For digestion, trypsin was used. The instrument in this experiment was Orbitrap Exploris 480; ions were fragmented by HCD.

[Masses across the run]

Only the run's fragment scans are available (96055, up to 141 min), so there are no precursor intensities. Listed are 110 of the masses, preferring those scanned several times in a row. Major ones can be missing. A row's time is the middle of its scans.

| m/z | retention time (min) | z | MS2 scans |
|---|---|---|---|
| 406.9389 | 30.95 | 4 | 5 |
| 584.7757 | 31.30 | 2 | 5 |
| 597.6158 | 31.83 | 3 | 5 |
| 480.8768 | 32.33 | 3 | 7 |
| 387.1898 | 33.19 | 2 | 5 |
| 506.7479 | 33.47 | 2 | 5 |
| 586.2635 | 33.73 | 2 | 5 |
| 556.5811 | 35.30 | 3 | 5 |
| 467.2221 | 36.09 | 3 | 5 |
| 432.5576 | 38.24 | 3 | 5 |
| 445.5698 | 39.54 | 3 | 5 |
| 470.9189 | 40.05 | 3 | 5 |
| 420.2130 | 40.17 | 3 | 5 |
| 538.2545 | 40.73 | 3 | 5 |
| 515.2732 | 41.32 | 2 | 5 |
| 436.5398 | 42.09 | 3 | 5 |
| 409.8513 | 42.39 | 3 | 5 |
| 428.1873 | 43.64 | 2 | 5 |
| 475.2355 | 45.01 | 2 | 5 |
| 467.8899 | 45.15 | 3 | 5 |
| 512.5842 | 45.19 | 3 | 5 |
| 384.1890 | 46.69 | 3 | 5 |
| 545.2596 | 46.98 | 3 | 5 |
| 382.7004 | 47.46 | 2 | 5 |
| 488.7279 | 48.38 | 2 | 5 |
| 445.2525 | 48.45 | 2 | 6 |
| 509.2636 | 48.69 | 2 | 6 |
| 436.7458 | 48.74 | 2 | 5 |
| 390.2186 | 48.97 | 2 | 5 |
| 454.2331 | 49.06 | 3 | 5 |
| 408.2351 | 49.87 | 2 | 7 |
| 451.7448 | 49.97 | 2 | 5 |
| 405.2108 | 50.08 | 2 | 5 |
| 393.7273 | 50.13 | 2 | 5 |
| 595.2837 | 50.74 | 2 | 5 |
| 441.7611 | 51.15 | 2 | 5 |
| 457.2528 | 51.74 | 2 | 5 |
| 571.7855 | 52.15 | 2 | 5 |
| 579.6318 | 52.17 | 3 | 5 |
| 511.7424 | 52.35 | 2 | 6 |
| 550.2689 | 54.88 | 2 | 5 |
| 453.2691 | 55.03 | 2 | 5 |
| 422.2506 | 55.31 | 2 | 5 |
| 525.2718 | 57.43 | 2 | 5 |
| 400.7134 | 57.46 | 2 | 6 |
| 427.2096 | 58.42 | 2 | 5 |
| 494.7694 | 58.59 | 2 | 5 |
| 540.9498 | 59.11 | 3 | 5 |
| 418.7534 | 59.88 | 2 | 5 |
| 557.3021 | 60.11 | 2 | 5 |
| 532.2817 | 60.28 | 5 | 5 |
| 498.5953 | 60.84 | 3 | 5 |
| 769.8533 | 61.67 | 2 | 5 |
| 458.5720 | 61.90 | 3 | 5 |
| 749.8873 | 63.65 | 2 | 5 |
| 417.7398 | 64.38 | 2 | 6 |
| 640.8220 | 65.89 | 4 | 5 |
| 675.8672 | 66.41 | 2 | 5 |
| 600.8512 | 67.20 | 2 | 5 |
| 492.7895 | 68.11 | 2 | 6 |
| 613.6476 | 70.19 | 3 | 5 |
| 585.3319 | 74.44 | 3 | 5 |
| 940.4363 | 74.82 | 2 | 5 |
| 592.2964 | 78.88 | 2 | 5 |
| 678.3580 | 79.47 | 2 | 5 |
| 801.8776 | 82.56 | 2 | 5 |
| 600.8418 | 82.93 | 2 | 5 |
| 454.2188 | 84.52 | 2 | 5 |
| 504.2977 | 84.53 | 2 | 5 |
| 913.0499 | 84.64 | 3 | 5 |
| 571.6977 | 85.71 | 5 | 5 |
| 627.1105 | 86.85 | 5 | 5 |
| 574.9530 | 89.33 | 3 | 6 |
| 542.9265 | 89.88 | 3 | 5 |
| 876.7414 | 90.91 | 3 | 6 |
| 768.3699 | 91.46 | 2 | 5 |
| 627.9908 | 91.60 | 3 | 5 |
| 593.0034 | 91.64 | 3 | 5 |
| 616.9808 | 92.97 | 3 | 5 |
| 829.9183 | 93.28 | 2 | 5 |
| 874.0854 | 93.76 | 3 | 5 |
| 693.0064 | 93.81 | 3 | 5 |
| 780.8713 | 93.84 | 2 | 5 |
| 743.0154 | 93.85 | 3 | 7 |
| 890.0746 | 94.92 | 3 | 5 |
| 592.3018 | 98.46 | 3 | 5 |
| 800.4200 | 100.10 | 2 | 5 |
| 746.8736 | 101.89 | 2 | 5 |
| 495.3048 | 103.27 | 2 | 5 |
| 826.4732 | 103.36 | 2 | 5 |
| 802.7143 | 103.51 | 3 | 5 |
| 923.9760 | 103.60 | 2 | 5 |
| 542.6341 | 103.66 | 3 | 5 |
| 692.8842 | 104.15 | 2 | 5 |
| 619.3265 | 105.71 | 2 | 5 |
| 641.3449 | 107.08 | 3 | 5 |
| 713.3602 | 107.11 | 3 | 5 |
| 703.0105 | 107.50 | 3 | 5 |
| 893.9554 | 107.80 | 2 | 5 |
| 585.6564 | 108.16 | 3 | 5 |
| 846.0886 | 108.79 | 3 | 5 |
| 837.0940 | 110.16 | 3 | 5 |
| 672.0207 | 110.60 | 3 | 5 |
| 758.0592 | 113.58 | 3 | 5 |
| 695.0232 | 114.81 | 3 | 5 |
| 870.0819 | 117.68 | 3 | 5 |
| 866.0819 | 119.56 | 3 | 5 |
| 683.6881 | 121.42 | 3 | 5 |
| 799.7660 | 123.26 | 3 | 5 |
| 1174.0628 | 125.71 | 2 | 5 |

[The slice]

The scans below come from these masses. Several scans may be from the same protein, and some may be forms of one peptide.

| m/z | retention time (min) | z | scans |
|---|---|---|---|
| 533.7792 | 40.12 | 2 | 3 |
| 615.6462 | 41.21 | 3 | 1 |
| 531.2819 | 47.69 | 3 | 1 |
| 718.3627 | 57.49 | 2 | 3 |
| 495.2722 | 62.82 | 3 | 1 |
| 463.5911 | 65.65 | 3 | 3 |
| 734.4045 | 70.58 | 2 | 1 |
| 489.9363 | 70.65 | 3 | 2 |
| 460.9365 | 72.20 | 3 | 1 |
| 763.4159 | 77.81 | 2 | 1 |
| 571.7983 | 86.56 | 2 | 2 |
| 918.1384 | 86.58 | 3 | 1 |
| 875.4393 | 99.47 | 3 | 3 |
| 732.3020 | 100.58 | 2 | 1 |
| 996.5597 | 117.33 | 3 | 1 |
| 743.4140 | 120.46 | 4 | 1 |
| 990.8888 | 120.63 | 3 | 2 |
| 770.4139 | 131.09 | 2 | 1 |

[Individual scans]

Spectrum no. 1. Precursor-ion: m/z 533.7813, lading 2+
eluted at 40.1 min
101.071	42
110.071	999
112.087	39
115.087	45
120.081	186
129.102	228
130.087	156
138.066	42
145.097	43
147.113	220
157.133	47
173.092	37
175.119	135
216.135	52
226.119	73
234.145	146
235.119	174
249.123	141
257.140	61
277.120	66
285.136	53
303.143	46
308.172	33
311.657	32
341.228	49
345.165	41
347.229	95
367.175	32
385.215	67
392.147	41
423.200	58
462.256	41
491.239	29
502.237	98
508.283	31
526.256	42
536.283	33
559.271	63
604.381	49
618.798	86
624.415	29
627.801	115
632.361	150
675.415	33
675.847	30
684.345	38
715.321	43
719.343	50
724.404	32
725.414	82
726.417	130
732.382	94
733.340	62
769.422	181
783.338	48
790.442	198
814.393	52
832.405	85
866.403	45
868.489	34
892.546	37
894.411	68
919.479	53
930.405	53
Assignments: 112.087 imm. R-NH3, 120.081 imm. F, 175.119 y1, 249.123 a2, 277.120 b2, 392.147 b3, 604.381 y5, 675.415 y6, 790.442 y7, 919.479 y8
First choice: FEDASITKR
Match probability: 0.99
Likely interfering peptide: HPQQNQVHGIDISK, charge 3, m/z 534.28; its peaks: 147.113 y1, 234.145 y2, 235.119 b2, 347.229 y3, 462.256 y4, 491.239 b4, 632.361 y6, 733.340 b6, 769.422 y7, 832.405 b7, 868.489 y8

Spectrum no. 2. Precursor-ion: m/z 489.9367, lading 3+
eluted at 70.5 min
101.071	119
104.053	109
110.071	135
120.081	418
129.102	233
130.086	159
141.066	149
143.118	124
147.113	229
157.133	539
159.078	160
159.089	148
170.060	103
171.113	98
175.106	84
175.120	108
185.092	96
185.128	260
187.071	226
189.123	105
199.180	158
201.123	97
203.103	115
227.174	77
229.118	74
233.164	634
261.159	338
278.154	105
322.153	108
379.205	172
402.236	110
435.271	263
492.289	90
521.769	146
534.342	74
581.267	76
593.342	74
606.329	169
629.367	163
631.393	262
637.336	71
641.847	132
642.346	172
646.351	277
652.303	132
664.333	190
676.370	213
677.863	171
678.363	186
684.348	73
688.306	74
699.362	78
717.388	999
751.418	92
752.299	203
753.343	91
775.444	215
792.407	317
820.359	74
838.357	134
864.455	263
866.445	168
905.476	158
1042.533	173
Assignments: 101.071 imm. Q, 104.053 imm. M, 110.071 imm. H, 129.102 y1-H2O, 130.086 y1-NH3, 147.113 y1, 157.133 a2, 185.128 b2, 278.154 y2, 379.205 y3, 492.289 y4, 521.769 y9 2+, 642.346 y11 2+, 664.333 y6, 677.863 y12 2+, 678.363 y12 2+ iso1, 905.476 y8, 1042.533 y9
First choice: LALQHIQGDITMK
Match probability: 0.99

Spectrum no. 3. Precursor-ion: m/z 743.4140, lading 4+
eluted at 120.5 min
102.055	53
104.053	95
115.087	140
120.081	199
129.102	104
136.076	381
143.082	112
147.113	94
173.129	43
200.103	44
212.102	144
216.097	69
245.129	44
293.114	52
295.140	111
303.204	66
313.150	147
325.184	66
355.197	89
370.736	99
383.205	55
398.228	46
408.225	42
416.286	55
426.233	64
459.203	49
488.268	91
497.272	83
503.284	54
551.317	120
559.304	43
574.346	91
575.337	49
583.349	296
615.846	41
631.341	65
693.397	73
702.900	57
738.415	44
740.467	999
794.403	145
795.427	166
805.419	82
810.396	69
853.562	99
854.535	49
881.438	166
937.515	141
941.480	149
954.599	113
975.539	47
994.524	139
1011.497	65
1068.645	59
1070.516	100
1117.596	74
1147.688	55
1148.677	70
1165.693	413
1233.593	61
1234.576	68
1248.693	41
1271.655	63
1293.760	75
Assignments: 102.055 imm. E, 104.053 imm. M, 115.087 a2, 120.081 imm. F, 129.102 y1-H2O, 143.082 b2, 147.113 y1, 200.103 int(GAA), 212.102 int(PN), 216.097 int(NT), 245.129 int(PF), 295.140 int(PNT-H2O), 303.204 y3, 313.150 int(PNT), 355.197 int(PEK), 370.736 y7 2+, 416.286 y4, 426.233 int(APEK), 497.272 b5, 551.317 int(PEKPV), 559.304 b11-H2O 2+, 574.346 y11-H2O 2+, 583.349 y11 2+, 615.846 b12-H2O 2+, 693.397 b7, 702.900 b14 2+, 738.415 b15 2+, 740.467 y7, 853.562 y8, 937.515 b9, 954.599 y9, 1068.645 y10, 1117.596 b11-H2O, 1147.688 y11-H2O, 1148.677 y11-NH3, 1165.693 y11, 1248.693 b12, 1293.760 y13
First choice: AAPEKPVPFPTIVGAAMGAPNTLPQVLGVK
Match probability: 0.99

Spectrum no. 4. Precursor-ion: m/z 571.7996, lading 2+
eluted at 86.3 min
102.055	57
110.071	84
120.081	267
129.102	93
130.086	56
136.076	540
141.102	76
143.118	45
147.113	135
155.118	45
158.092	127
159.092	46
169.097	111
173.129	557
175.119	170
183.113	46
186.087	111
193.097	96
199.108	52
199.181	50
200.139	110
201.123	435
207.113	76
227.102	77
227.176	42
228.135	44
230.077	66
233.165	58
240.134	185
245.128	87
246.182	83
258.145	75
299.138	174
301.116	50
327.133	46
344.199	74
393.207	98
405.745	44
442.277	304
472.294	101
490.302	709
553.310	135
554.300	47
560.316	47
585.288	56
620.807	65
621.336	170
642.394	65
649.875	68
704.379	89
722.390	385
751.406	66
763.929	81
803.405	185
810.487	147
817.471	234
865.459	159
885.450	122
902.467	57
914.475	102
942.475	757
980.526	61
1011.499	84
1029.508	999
Assignments: 120.081 imm. F, 129.102 y1-H2O, 130.086 y1-NH3, 136.076 imm. Y, 147.113 y1, 173.129 a2, 183.113 b2-H2O, 201.123 b2, 240.134 b3-H2O, 245.128 int(PF), 246.182 y2, 258.145 b3, 344.199 int(PFV), 472.294 y4-H2O, 490.302 y4, 704.379 y6-H2O, 722.390 y6, 885.450 y7, 942.475 y8, 1011.499 y9-H2O, 1029.508 y9
First choice: ISGYTMPFVK
Match probability: 0.99

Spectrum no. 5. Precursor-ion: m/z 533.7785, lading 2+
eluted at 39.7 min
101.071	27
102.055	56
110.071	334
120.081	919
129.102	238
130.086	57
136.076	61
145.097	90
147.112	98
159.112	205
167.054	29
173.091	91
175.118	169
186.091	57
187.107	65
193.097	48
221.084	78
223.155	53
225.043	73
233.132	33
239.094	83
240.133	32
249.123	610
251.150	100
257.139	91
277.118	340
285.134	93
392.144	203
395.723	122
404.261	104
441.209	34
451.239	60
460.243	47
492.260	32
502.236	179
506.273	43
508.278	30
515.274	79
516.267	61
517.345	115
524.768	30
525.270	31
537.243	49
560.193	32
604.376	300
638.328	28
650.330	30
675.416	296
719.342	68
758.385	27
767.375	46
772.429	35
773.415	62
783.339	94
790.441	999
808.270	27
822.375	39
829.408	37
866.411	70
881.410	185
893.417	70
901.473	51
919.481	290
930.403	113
Same precursor as scan 1 and at about the same time. Shared peaks include scan 1's b2, b3, y1, y5, y6, y7 and y8.
Assignments: 102.055 imm. E, 120.081 imm. F, 175.118 y1, 249.123 a2, 277.118 b2, 392.144 b3, 395.723 y7 2+, 404.261 y3, 451.239 y8-H2O 2+, 460.243 y8 2+, 517.345 y4, 524.768 precursor-H2O 2+, 525.270 precursor-NH3 2+, 604.376 y5, 675.416 y6, 772.429 y7-H2O, 773.415 y7-NH3, 790.441 y7, 901.473 y8-H2O, 919.481 y8
First choice: FEDASITKR
Match probability: 0.99
Likely interfering peptide: HFC(+57.02)DTM(+15.99)LK, charge 2, m/z 534.24; its peaks: 147.112 y1, 285.134 b2, 508.278 y4, 560.193 b4, 783.339 y6, 808.270 b6, 930.403 y7

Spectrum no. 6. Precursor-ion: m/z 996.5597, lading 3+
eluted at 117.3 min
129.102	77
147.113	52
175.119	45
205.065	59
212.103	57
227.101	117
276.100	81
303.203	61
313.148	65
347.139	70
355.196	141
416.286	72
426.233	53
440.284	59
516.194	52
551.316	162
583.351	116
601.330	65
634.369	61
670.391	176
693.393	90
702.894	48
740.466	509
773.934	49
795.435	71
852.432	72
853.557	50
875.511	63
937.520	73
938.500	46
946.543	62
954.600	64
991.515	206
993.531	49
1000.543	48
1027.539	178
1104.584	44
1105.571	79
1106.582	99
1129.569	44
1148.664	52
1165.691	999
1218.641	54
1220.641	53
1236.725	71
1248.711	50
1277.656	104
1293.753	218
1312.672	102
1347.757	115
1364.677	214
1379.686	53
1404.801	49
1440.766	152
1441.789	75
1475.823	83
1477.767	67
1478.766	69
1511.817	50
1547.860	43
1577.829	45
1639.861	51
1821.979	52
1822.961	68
Assignments: 129.102 y1-H2O, 147.113 y1, 205.065 int(M(+15.99)G), 212.103 int(PN), 227.101 int(PE), 276.100 int(AM(+15.99)G), 303.203 y3, 313.148 int(PNT), 347.139 int(GAAM(+15.99)), 355.196 int(PEK), 416.286 y4, 426.233 int(APEK), 551.316 int(PEKPV), 583.351 y11 2+, 693.393 b7, 702.894 b14 2+, 740.466 y7, 773.934 b16 2+, 853.557 y8, 937.520 b9, 954.600 y9, 1148.664 y11-NH3, 1165.691 y11, 1236.725 y12, 1248.711 b12, 1277.656 b26-NH3 2+, 1293.753 y13, 1347.757 b13, 1404.801 b14, 1440.766 y14, 1475.823 b15, 1511.817 y15, 1639.861 y17, 1821.979 b19
First choice: AAPEKPVPFPTIVGAAM(+15.99)GAPNTLPQVLGVK as its M+1 isotope
Match probability: 0.99

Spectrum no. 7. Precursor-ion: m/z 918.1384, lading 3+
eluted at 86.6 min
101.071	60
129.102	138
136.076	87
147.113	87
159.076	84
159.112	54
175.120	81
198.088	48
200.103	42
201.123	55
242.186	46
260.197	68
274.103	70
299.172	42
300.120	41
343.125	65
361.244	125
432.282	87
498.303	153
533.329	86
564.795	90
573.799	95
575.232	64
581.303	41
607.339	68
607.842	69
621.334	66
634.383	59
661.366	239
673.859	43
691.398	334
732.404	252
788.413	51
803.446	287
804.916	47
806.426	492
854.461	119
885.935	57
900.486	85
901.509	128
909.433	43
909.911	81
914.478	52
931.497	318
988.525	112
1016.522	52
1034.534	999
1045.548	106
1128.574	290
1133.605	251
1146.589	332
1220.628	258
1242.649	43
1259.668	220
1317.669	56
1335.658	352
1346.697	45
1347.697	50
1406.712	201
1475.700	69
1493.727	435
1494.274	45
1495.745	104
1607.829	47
Assignments: 101.071 imm. Q, 129.102 y1-H2O, 136.076 imm. Y, 147.113 y1, 159.076 int(GT), 200.103 int(AQ), 201.123 int(IS), 242.186 b2, 260.197 y2, 274.103 int(SAD), 299.172 int(LNA), 361.244 y3, 432.282 y4, 498.303 b5, 533.329 y5, 564.795 b12-H2O 2+, 573.799 b12 2+, 621.334 b13-H2O 2+, 634.383 y6, 661.366 b6, 673.859 b14 2+, 691.398 y7, 732.404 b7, 788.413 y8-H2O, 803.446 b8, 806.426 y8, 914.478 b9-NH3, 931.497 b9, 988.525 b10, 1016.522 y10-H2O, 1034.534 y10, 1045.548 b11, 1128.574 b12-H2O, 1133.605 y11, 1146.589 b12, 1220.628 y12, 1242.649 b13-NH3, 1259.668 b13, 1335.658 y13, 1346.697 b14, 1347.697 b14 iso1, 1406.712 y14, 1493.727 y15
First choice: KLNAAYAAQGGTISADSVDIDGTTATLK
Match probability: 0.99

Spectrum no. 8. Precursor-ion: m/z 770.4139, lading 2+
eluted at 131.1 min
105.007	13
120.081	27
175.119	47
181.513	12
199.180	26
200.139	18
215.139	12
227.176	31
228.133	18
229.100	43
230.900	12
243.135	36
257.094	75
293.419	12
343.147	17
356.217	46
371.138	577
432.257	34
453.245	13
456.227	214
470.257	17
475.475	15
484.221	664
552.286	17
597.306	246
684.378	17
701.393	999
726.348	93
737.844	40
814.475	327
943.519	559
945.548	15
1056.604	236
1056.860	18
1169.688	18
Assignments: 175.119 y1, 199.180 int(LL-CO), 200.139 int(IN-CO), 215.139 int(LE-CO), 227.176 int(LL), 228.133 int(IN), 229.100 a2, 243.135 int(LE), 257.094 b2, 343.147 a3, 356.217 int(LLE), 371.138 b3, 432.257 y4, 456.227 a4, 470.257 int(NLLE), 484.221 b4, 597.306 b5, 701.393 y7, 726.348 b6, 814.475 y8, 943.519 y9, 1056.604 y10, 1169.688 y11
First choice: C(+39.99)INLLEIPTAGSIR
Match probability: 0.75

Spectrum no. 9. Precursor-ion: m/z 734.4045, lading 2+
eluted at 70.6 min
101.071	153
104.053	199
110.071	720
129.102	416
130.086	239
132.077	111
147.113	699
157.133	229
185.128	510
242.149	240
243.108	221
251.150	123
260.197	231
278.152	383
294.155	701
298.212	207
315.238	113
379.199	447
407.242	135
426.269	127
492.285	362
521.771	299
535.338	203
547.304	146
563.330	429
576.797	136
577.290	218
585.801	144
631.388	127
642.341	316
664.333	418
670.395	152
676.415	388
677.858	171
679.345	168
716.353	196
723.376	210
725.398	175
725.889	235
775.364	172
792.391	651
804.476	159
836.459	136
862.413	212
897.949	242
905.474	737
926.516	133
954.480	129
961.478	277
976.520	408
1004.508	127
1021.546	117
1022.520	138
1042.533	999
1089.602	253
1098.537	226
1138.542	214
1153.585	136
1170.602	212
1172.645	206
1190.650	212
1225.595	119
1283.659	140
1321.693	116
Same neutral mass as scan 2, at another charge and at about the same time. The peaks in common include scan 2's y3, y4, y6, y8, y9, y9 2+, y11 2+ and y12 2+.
Assignments: 101.071 imm. Q, 104.053 imm. M, 110.071 imm. H, 129.102 y1-H2O, 130.086 y1-NH3, 147.113 y1, 157.133 a2, 185.128 b2, 242.149 int(LQ), 251.150 int(HI), 278.152 y2, 298.212 b3, 379.199 y3, 426.269 b4, 492.285 y4, 521.771 y9 2+, 535.338 a5, 563.330 b5, 576.797 y10-H2O 2+, 577.290 y10-NH3 2+, 585.801 y10 2+, 642.341 y11 2+, 664.333 y6, 676.415 b6, 677.858 y12 2+, 725.398 precursor-H2O 2+, 725.889 precursor-NH3 2+, 775.364 y7-NH3, 792.391 y7, 804.476 b7, 905.474 y8, 976.520 b9, 1042.533 y9, 1089.602 b10, 1170.602 y10, 1172.645 b11-H2O, 1190.650 b11, 1321.693 b12
First choice: LALQHIQGDITMK
Match probability: 0.99
Likely interfering peptide: VGHISANPVEVHVEADASELK, charge 3, m/z 734.37; its peaks: 260.197 y2, 294.155 b3, 407.242 b4, 547.304 y5, 862.413 y8, 961.478 y9, 1098.537 y10

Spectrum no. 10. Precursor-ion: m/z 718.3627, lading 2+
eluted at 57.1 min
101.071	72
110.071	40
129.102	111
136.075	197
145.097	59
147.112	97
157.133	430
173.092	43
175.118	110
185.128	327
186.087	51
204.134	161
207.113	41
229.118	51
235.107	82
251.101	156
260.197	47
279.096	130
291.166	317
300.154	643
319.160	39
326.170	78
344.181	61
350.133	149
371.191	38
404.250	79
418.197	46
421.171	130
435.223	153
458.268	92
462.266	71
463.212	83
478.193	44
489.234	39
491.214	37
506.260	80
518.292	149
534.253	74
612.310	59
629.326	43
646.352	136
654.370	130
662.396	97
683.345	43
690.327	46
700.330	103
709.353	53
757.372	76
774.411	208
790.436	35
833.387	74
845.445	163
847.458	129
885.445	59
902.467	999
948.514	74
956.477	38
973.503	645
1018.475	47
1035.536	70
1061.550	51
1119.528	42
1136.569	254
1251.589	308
Assignments: 101.071 imm. Q, 129.102 y1-H2O, 136.075 imm. Y, 147.112 y1, 157.133 a2, 185.128 b2, 204.134 y2, 207.113 int(YA-CO), 229.118 int(LD), 235.107 int(YA), 251.101 int(DY-CO), 279.096 int(DY), 291.166 y3, 300.154 b3, 350.133 int(DYA), 404.250 y4, 506.260 a5, 518.292 y5, 534.253 b5, 629.326 y6-NH3, 646.352 y6, 709.353 precursor-H2O 2+, 774.411 y7, 845.445 y8, 885.445 y9-NH3, 902.467 y9, 956.477 y10-NH3, 973.503 y10, 1136.569 y11, 1251.589 y12
First choice: ALDYAGAQQNISGK
Match probability: 0.99
Likely interfering peptide: TADNRFQGQTSTGQSISLSR, charge 3, m/z 718.69; its peaks: 173.092 b2, 175.118 y1, 462.266 y4, 790.436 y7, 833.387 b7, 847.458 y8, 948.514 y9, 1035.536 y10

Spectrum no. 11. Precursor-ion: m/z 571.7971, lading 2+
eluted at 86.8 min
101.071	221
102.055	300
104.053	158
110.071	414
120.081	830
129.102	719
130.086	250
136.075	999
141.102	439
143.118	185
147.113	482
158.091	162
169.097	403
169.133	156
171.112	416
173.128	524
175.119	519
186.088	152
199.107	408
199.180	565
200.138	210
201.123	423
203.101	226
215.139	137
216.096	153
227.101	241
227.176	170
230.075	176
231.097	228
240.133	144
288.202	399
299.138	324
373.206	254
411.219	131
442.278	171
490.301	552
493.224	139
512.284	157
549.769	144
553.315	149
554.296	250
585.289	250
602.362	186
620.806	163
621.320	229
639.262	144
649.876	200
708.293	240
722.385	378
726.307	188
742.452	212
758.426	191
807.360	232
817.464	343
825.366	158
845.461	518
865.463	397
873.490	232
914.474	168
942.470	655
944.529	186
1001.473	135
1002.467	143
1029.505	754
Same precursor as scan 4 and at about the same time. Recurring here: that scan's b2, y1, y4, y6, y8 and y9.
Assignments: 104.053 imm. M, 120.081 imm. F, 129.102 y1-H2O, 130.086 y1-NH3, 136.075 imm. Y, 147.113 y1, 173.128 a2, 201.123 b2, 240.133 b3-H2O, 490.301 y4, 722.385 y6, 942.470 y8, 1029.505 y9
First choice: ISGYTMPFVK
Match probability: 0.99

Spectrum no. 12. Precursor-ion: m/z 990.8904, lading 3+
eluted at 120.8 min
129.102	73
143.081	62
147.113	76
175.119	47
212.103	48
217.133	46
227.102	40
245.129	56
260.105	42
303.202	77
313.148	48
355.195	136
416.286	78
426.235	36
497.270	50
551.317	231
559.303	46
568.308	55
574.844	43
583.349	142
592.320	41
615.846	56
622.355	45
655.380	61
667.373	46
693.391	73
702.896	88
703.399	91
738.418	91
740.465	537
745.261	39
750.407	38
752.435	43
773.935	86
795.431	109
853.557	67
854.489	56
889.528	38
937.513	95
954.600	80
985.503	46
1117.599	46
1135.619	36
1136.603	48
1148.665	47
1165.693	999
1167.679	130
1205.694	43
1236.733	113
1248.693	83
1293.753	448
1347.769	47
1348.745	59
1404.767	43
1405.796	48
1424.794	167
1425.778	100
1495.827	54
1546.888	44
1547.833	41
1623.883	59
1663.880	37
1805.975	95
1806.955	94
Same neutral mass as scan 3, at another charge and at about the same time. Recurring here: scan 3's y3, y4, y7, y8, y9, y11, y11 2+ and y13.
Assignments: 129.102 y1-H2O, 143.081 b2, 147.113 y1, 212.103 int(PN), 217.133 int(PF-CO), 227.102 int(PE), 245.129 int(PF), 260.105 int(AMG), 303.202 y3, 313.148 int(PNT), 355.195 int(PEK), 416.286 y4, 426.235 int(APEK), 497.270 b5, 551.317 int(PEKPV), 559.303 b11-H2O 2+, 568.308 b11 2+, 574.844 y11-NH3 2+, 583.349 y11 2+, 615.846 b12-H2O 2+, 655.380 int(PFPTIV), 693.391 b7, 702.896 b14 2+, 703.399 b14 2+ iso1, 738.418 b15 2+, 740.465 y7, 773.935 b16 2+, 853.557 y8, 937.513 b9, 954.600 y9, 1117.599 b11-H2O, 1135.619 b11, 1148.665 y11-NH3, 1165.693 y11, 1236.733 y12, 1248.693 b12, 1293.753 y13, 1347.769 b13, 1405.796 y28-H2O 2+, 1424.794 y14, 1495.827 y15, 1623.883 y17, 1805.975 b19
First choice: AAPEKPVPFPTIVGAAMGAPNTLPQVLGVK
Match probability: 0.99

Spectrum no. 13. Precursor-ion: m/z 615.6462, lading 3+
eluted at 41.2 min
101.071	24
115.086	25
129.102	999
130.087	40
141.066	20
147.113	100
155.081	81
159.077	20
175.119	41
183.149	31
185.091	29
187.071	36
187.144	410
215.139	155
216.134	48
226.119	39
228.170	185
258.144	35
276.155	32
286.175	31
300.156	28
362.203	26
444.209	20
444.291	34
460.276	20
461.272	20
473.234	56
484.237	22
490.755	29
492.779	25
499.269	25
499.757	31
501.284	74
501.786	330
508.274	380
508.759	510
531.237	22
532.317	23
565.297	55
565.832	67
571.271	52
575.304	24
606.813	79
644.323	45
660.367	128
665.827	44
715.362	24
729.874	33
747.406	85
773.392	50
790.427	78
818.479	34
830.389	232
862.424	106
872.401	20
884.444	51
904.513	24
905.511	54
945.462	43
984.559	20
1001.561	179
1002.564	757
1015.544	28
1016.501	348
Assignments: 101.071 imm. Q, 129.102 y1-H2O, 130.087 y1-NH3, 147.113 y1, 159.077 a2, 187.071 b2, 258.144 b5 2+, 276.155 y2, 300.156 b3, 460.276 y4, 499.269 y9-H2O 2+, 499.757 y9-NH3 2+, 508.274 y9 2+, 575.304 y5, 665.827 y12 2+, 715.362 b7, 729.874 y13 2+, 773.392 y14 2+, 790.427 y7, 830.389 b8, 1015.544 y9
First choice: ADLSKAEDPQSKDAIEK
Match probability: 0.99
Likely interfering peptide: VKPSATIAVSQK, charge 2, m/z 614.87; its peaks: 228.170 b2, 362.203 y3, 461.272 y4, 904.513 y9, 1001.561 y10

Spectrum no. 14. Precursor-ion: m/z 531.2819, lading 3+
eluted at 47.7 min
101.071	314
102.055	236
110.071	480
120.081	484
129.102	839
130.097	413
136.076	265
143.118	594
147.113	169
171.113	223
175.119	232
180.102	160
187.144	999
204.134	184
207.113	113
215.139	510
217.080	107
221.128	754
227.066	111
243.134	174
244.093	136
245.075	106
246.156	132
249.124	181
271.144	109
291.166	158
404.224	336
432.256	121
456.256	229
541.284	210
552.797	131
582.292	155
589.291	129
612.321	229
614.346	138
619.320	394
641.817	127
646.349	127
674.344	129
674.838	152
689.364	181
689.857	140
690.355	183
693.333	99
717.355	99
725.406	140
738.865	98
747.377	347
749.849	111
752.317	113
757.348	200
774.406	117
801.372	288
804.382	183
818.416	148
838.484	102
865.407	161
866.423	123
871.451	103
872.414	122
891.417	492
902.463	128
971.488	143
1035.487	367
Relative to scan 10, this peptide measures about 156.11 Da heavier. Recurring here: scan 10's y1, y2, y3, y6, y7 and y9. Shifted by that mass: scan 10's b3 to 456.256 (b4 here), b5 to 690.355 (b6 here).
Assignments: 101.071 imm. Q, 129.102 y1-H2O, 136.076 imm. Y, 147.113 y1, 204.134 y2, 291.166 y3, 456.256 b4, 619.320 b5, 646.349 y6, 690.355 b6, 747.377 b7, 774.406 y7, 818.416 b8, 902.463 y9
First choice: RALDYAGAQQNISGK
Match probability: 0.90

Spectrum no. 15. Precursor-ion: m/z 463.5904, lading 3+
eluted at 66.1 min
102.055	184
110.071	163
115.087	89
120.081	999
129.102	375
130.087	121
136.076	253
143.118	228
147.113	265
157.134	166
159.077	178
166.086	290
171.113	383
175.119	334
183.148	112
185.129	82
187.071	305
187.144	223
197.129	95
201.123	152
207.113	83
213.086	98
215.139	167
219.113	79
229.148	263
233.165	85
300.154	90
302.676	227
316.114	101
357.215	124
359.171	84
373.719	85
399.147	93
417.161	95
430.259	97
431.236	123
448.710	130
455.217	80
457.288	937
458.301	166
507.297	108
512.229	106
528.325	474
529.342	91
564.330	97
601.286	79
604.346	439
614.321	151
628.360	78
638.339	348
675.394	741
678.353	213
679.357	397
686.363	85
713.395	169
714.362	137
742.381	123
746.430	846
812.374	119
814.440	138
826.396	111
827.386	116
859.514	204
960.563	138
Assignments: 102.055 imm. E, 120.081 imm. F, 143.118 a2, 157.134 int(LA-CO), 159.077 int(GE-CO), 171.113 b2, 175.119 y1, 185.129 int(LA), 187.071 int(GE), 187.144 int(TL-CO), 197.129 int(TL-H2O), 215.139 int(TL), 219.113 int(AF), 229.148 y4 2+, 300.154 b3, 316.114 int(GEE), 373.719 y7 2+, 417.161 int(GEET), 430.259 y8 2+, 457.288 y4, 528.325 y5, 638.339 y12 2+, 675.394 y6, 714.362 b7, 746.430 y7, 859.514 y8, 960.563 y9
First choice: LGEETLAFAPGKR
Match probability: 0.99

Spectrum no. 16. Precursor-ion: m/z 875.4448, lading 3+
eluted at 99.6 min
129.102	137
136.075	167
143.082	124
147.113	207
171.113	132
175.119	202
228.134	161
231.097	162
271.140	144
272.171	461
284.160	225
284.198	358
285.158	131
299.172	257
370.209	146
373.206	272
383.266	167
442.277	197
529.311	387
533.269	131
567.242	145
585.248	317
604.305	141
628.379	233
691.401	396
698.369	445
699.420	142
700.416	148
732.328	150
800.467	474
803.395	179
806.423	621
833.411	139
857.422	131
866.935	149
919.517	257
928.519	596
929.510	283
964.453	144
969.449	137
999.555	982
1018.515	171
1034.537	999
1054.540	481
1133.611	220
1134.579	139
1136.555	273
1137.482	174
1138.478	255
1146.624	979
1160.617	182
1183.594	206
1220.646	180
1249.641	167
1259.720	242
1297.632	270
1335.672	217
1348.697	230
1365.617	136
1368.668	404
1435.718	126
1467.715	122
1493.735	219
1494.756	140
Against scan 7, the neutral mass is about 128.08 Da lighter. Shared peaks include scan 7's y1, y7, y8, y10, y11, y12, y13 and y15. Shifted by that mass: that scan's b12 to 1018.515 (b11 here).
Assignments: 129.102 y1-H2O, 136.075 imm. Y, 147.113 y1, 228.134 b2, 271.140 int(AAQ), 299.172 b3, 370.209 b4, 533.269 b5, 604.305 b6, 691.401 y7, 803.395 b8, 806.423 y8, 919.517 y9, 1018.515 b11, 1034.537 y10, 1133.611 y11, 1220.646 y12, 1335.672 y13, 1493.735 y15
First choice: LNAAYAAQGGTISADSVDIDGTTATLK
Match probability: 0.99
Likely interfering peptide: GIIVANEGADLPDLPEK, charge 2, m/z 875.97; its peaks: 171.113 b2, 284.198 b3, 373.206 y3, 383.266 b4, 698.369 y6, 1054.540 y10, 1297.632 y12, 1368.668 y13

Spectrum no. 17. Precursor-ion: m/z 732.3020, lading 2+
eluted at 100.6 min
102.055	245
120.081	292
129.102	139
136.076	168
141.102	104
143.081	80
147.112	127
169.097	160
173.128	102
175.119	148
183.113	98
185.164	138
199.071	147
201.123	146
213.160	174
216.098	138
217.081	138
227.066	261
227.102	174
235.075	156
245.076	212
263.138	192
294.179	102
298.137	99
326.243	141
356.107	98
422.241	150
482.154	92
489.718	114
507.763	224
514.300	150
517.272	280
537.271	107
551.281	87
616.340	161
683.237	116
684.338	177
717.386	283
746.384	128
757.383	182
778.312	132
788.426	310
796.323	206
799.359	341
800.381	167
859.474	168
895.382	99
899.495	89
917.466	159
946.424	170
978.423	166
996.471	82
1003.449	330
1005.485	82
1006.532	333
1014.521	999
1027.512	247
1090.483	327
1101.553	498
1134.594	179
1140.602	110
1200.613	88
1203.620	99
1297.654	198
Assignments: 102.055 a1, 120.081 imm. F, 129.102 y1-H2O, 147.112 y1, 217.081 a2, 227.066 b2-H2O, 245.076 b2, 294.179 y2, 356.107 b3-H2O, 422.241 y4, 537.271 y5, 684.338 y6, 799.359 y7, 946.424 y8, 1003.449 y9, 1090.483 y10
First choice: EDESGFDFDGAFK
Match probability: 0.99
Likely interfering peptide: SM(+15.99)MTTDLVTVSPEATVAEAAR, charge 3, m/z 732.69; its peaks: 175.119 y1, 235.075 b2, 517.272 y5, 616.340 y6, 683.237 b6, 717.386 y7, 788.426 y8, 796.323 b7, 895.382 b8, 917.466 y9, 1014.521 y10, 1101.553 y11, 1200.613 y12

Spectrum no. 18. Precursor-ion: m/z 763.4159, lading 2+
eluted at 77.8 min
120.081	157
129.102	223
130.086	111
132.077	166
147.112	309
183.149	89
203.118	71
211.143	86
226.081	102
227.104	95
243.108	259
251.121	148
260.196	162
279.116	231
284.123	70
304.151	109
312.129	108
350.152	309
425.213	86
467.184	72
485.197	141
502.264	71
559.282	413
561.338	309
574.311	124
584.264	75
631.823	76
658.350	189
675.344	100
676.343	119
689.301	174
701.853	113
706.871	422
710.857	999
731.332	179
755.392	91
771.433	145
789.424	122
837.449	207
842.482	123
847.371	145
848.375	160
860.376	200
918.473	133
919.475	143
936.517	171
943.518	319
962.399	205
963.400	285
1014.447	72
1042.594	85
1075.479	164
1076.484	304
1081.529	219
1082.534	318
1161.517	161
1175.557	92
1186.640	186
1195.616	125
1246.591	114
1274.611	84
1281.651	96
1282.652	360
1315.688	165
Assignments: 129.102 y1-H2O, 130.086 y1-NH3, 147.112 y1, 183.149 a2, 211.143 b2, 284.123 int(PEG), 502.264 y6, 559.282 y7, 658.350 y8, 706.871 y16 2+, 755.392 b8, 771.433 y9, 943.518 y11, 1042.594 y12, 1186.640 y14, 1315.688 y15
First choice: IPEGSVTALVGPSGGGK
Match probability: 0.99
Likely interfering peptide: FMAVIDGTPEC(+57.02)QR, charge 2, m/z 762.35; its peaks: 279.116 b2, 350.152 b3, 689.301 y5, 847.371 y7, 962.399 y8, 1075.479 y9

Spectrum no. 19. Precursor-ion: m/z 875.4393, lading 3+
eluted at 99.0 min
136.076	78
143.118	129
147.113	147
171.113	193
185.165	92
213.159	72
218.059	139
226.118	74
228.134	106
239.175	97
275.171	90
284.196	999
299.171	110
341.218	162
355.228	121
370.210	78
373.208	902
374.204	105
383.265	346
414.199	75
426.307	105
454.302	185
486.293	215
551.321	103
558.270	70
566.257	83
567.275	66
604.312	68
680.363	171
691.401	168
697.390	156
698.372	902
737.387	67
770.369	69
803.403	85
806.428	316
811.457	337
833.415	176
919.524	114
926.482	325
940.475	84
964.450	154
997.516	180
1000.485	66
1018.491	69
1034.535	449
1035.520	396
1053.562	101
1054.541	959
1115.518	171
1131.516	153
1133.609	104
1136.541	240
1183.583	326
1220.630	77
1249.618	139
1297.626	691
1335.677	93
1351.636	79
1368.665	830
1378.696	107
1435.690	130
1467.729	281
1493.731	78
The same precursor as scan 16. Recurring here: that scan's y7, y8, y9, y10, y11, y12, y13 and y15.
Assignments: 136.076 imm. Y, 147.113 y1, 228.134 b2, 299.171 b3, 370.210 b4, 604.312 b6, 691.401 y7, 803.403 b8, 806.428 y8, 919.524 y9, 1000.485 b11-H2O, 1018.491 b11, 1034.535 y10, 1133.609 y11, 1220.630 y12, 1335.677 y13, 1493.731 y15
First choice: LNAAYAAQGGTISADSVDIDGTTATLK
Match probability: 0.99
Likely interfering peptide: GIIVANEGADLPDLPEK, charge 2, m/z 875.97; its peaks: 171.113 b2, 284.196 b3, 373.208 y3, 383.265 b4, 454.302 b5, 486.293 y4, 697.390 b7, 698.372 y6, 811.457 y7, 926.482 y8, 940.475 b10, 997.516 y9, 1053.562 b11, 1054.541 y10, 1183.583 y11, 1297.626 y12, 1368.665 y13, 1467.729 y14

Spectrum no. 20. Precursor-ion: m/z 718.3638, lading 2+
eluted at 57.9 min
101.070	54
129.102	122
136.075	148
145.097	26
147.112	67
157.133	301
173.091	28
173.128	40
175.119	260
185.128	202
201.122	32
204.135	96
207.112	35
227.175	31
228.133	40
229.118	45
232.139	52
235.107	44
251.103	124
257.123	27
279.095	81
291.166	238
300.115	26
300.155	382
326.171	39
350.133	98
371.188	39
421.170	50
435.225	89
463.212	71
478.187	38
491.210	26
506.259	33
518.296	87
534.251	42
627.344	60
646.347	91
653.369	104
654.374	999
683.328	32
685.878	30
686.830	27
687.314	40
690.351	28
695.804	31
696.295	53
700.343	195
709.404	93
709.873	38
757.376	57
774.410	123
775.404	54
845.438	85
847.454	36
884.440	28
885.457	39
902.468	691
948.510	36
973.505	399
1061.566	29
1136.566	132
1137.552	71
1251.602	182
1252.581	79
Same precursor as scan 10. Shared peaks include scan 10's y5, y6, y7, y8, y9, y10, y11 and y12.
Assignments: 101.070 imm. Q, 129.102 y1-H2O, 136.075 imm. Y, 147.112 y1, 157.133 a2, 173.128 int(IS-CO), 185.128 b2, 201.122 int(IS), 204.135 y2, 207.112 int(YA-CO), 228.133 int(NI), 229.118 int(LD), 235.107 int(YA), 251.103 int(DY-CO), 257.123 int(QQ), 279.095 int(DY), 291.166 y3, 300.155 b3, 350.133 int(DYA), 435.225 a4, 463.212 b4, 506.259 a5, 518.296 y5, 534.251 b5, 646.347 y6, 757.376 y7-NH3, 774.410 y7, 845.438 y8, 885.457 y9-NH3, 902.468 y9, 973.505 y10, 1136.566 y11, 1251.602 y12
First choice: ALDYAGAQQNISGK
Match probability: 0.99

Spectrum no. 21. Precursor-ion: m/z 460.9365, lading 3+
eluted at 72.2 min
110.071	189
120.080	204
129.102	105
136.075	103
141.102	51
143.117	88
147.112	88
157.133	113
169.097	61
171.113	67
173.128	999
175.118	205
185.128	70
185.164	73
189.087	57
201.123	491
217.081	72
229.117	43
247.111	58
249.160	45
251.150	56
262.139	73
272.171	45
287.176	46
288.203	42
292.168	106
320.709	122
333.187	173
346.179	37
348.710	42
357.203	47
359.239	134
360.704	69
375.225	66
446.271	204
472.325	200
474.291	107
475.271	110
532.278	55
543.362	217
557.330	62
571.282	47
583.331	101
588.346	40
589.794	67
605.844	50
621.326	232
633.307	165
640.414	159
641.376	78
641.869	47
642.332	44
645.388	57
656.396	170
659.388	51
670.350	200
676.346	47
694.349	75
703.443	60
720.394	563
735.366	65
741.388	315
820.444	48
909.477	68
Assignments: 143.117 a2, 171.113 b2, 175.118 y1, 288.203 y2, 320.709 y6 2+, 359.239 y3, 472.325 y4, 543.362 y5, 605.844 y11 2+, 640.414 y6, 670.350 b6, 741.388 b7, 909.477 b9
First choice: VALRDDAPALALR
Match probability: 0.99
Likely interfering peptide: SLVM(+15.99)VLDK, charge 2, m/z 460.76; its peaks: 147.112 y1, 201.123 b2, 262.139 y2, 375.225 y3, 474.291 y4, 621.326 y5, 720.394 y6

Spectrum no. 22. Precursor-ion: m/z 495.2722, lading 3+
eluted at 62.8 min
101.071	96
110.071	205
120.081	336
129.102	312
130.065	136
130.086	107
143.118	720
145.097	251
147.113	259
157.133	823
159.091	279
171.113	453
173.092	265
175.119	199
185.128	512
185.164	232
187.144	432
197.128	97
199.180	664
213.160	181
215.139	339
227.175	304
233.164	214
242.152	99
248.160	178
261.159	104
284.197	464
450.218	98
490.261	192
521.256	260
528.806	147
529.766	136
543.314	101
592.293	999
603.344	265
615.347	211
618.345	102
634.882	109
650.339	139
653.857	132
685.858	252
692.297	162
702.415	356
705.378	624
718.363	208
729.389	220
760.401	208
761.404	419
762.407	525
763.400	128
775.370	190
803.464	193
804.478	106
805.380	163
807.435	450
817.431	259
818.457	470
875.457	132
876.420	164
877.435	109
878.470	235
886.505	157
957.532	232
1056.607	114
Compared with scan 9, the neutral mass is about 16.00 Da heavier. Shared peaks include scan 9's b2, b7 and y1. Shifted by that mass, divided by the ion's charge: scan 9's y9 2+ to 529.766, y11 2+ to 650.339, y12 2+ to 685.858.
Assignments: 101.071 imm. Q, 110.071 imm. H, 129.102 y1-H2O, 130.086 y1-NH3, 147.113 y1, 157.133 a2, 185.128 b2, 521.256 y9-NH3 2+, 529.766 y9 2+, 650.339 y11 2+, 653.857 y12-CH4SO 2+, 685.858 y12 2+, 804.478 b7
First choice: LALQHIQGDITM(+15.99)K
Match probability: 0.90
Likely interfering peptide: GILIAASDTK, charge 2, m/z 494.79; its peaks: 171.113 b2, 248.160 y2, 284.197 b3, 450.218 y4, 592.293 y6, 705.378 y7, 818.457 y8

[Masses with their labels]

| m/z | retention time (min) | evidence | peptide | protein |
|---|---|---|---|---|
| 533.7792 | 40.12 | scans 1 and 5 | FEDASITKR | Transmembrane protein (Q1MIV7) |
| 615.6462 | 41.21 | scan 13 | ADLSKAEDPQSKDAIEK | Transmembrane protein (Q1MIV7) |
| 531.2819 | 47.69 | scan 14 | RALDYAGAQQNISGK | Transmembrane protein (Q1MIV7) |
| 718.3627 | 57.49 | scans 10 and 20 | ALDYAGAQQNISGK | Transmembrane protein (Q1MIV7) |
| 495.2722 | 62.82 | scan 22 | LALQHIQGDITM(+15.99)K | Transmembrane protein (Q1MIV7) |
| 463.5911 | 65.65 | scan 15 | LGEETLAFAPGKR | ATP-binding component of ABC transporter (Q1MAB9) |
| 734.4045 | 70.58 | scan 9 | LALQHIQGDITMK | Transmembrane protein (Q1MIV7) |
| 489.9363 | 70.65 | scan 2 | LALQHIQGDITMK | Transmembrane protein (Q1MIV7) |
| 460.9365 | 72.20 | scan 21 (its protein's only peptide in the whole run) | VALRDDAPALALR | Helix-turn-helix domain-containing protein (Q1MEL3) (rests on one peptide) |
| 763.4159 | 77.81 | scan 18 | IPEGSVTALVGPSGGGK | ATP-binding component of ABC transporter (Q1MAB9) |
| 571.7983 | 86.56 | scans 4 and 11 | ISGYTMPFVK | Transmembrane protein (Q1MIV7) |
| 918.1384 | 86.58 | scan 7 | KLNAAYAAQGGTISADSVDIDGTTATLK | Transmembrane protein (Q1MIV7) |
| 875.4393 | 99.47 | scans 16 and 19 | LNAAYAAQGGTISADSVDIDGTTATLK | Transmembrane protein (Q1MIV7) |
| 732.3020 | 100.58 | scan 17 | EDESGFDFDGAFK | Transmembrane protein (Q1MIV7) |
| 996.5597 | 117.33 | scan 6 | AAPEKPVPFPTIVGAAM(+15.99)GAPNTLPQVLGVK as its M+1 isotope | Transmembrane protein (Q1MIV7) |
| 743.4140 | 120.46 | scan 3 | AAPEKPVPFPTIVGAAMGAPNTLPQVLGVK | Transmembrane protein (Q1MIV7) |
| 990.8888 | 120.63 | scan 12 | AAPEKPVPFPTIVGAAMGAPNTLPQVLGVK | Transmembrane protein (Q1MIV7) |
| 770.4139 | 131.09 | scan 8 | C(+39.99)INLLEIPTAGSIR (uncertain) | ATP-binding component of ABC transporter (Q1MAB9), if the peptide is right |

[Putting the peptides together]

- Scans 1, 2, 3, 4, 5, 6, 7, 9, 10, 11, 12, 13, 14, 16, 17, 19, 20 and 22: 10 peptides of Transmembrane protein (RL1608, Q1MIV7, Rhizobium johnstonii). These scans cover residues 34-61, 168-180, 184-213, 244-253, 295-317 and 361-390 of its 395 residues.
- Scans 15 and 18: 2 peptides of ATP-binding component of ABC transporter (RL4636, Q1MAB9, Rhizobium johnstonii). These scans cover residues 24-40 and 60-72 of its 253 residues. Scan 8 may belong here too.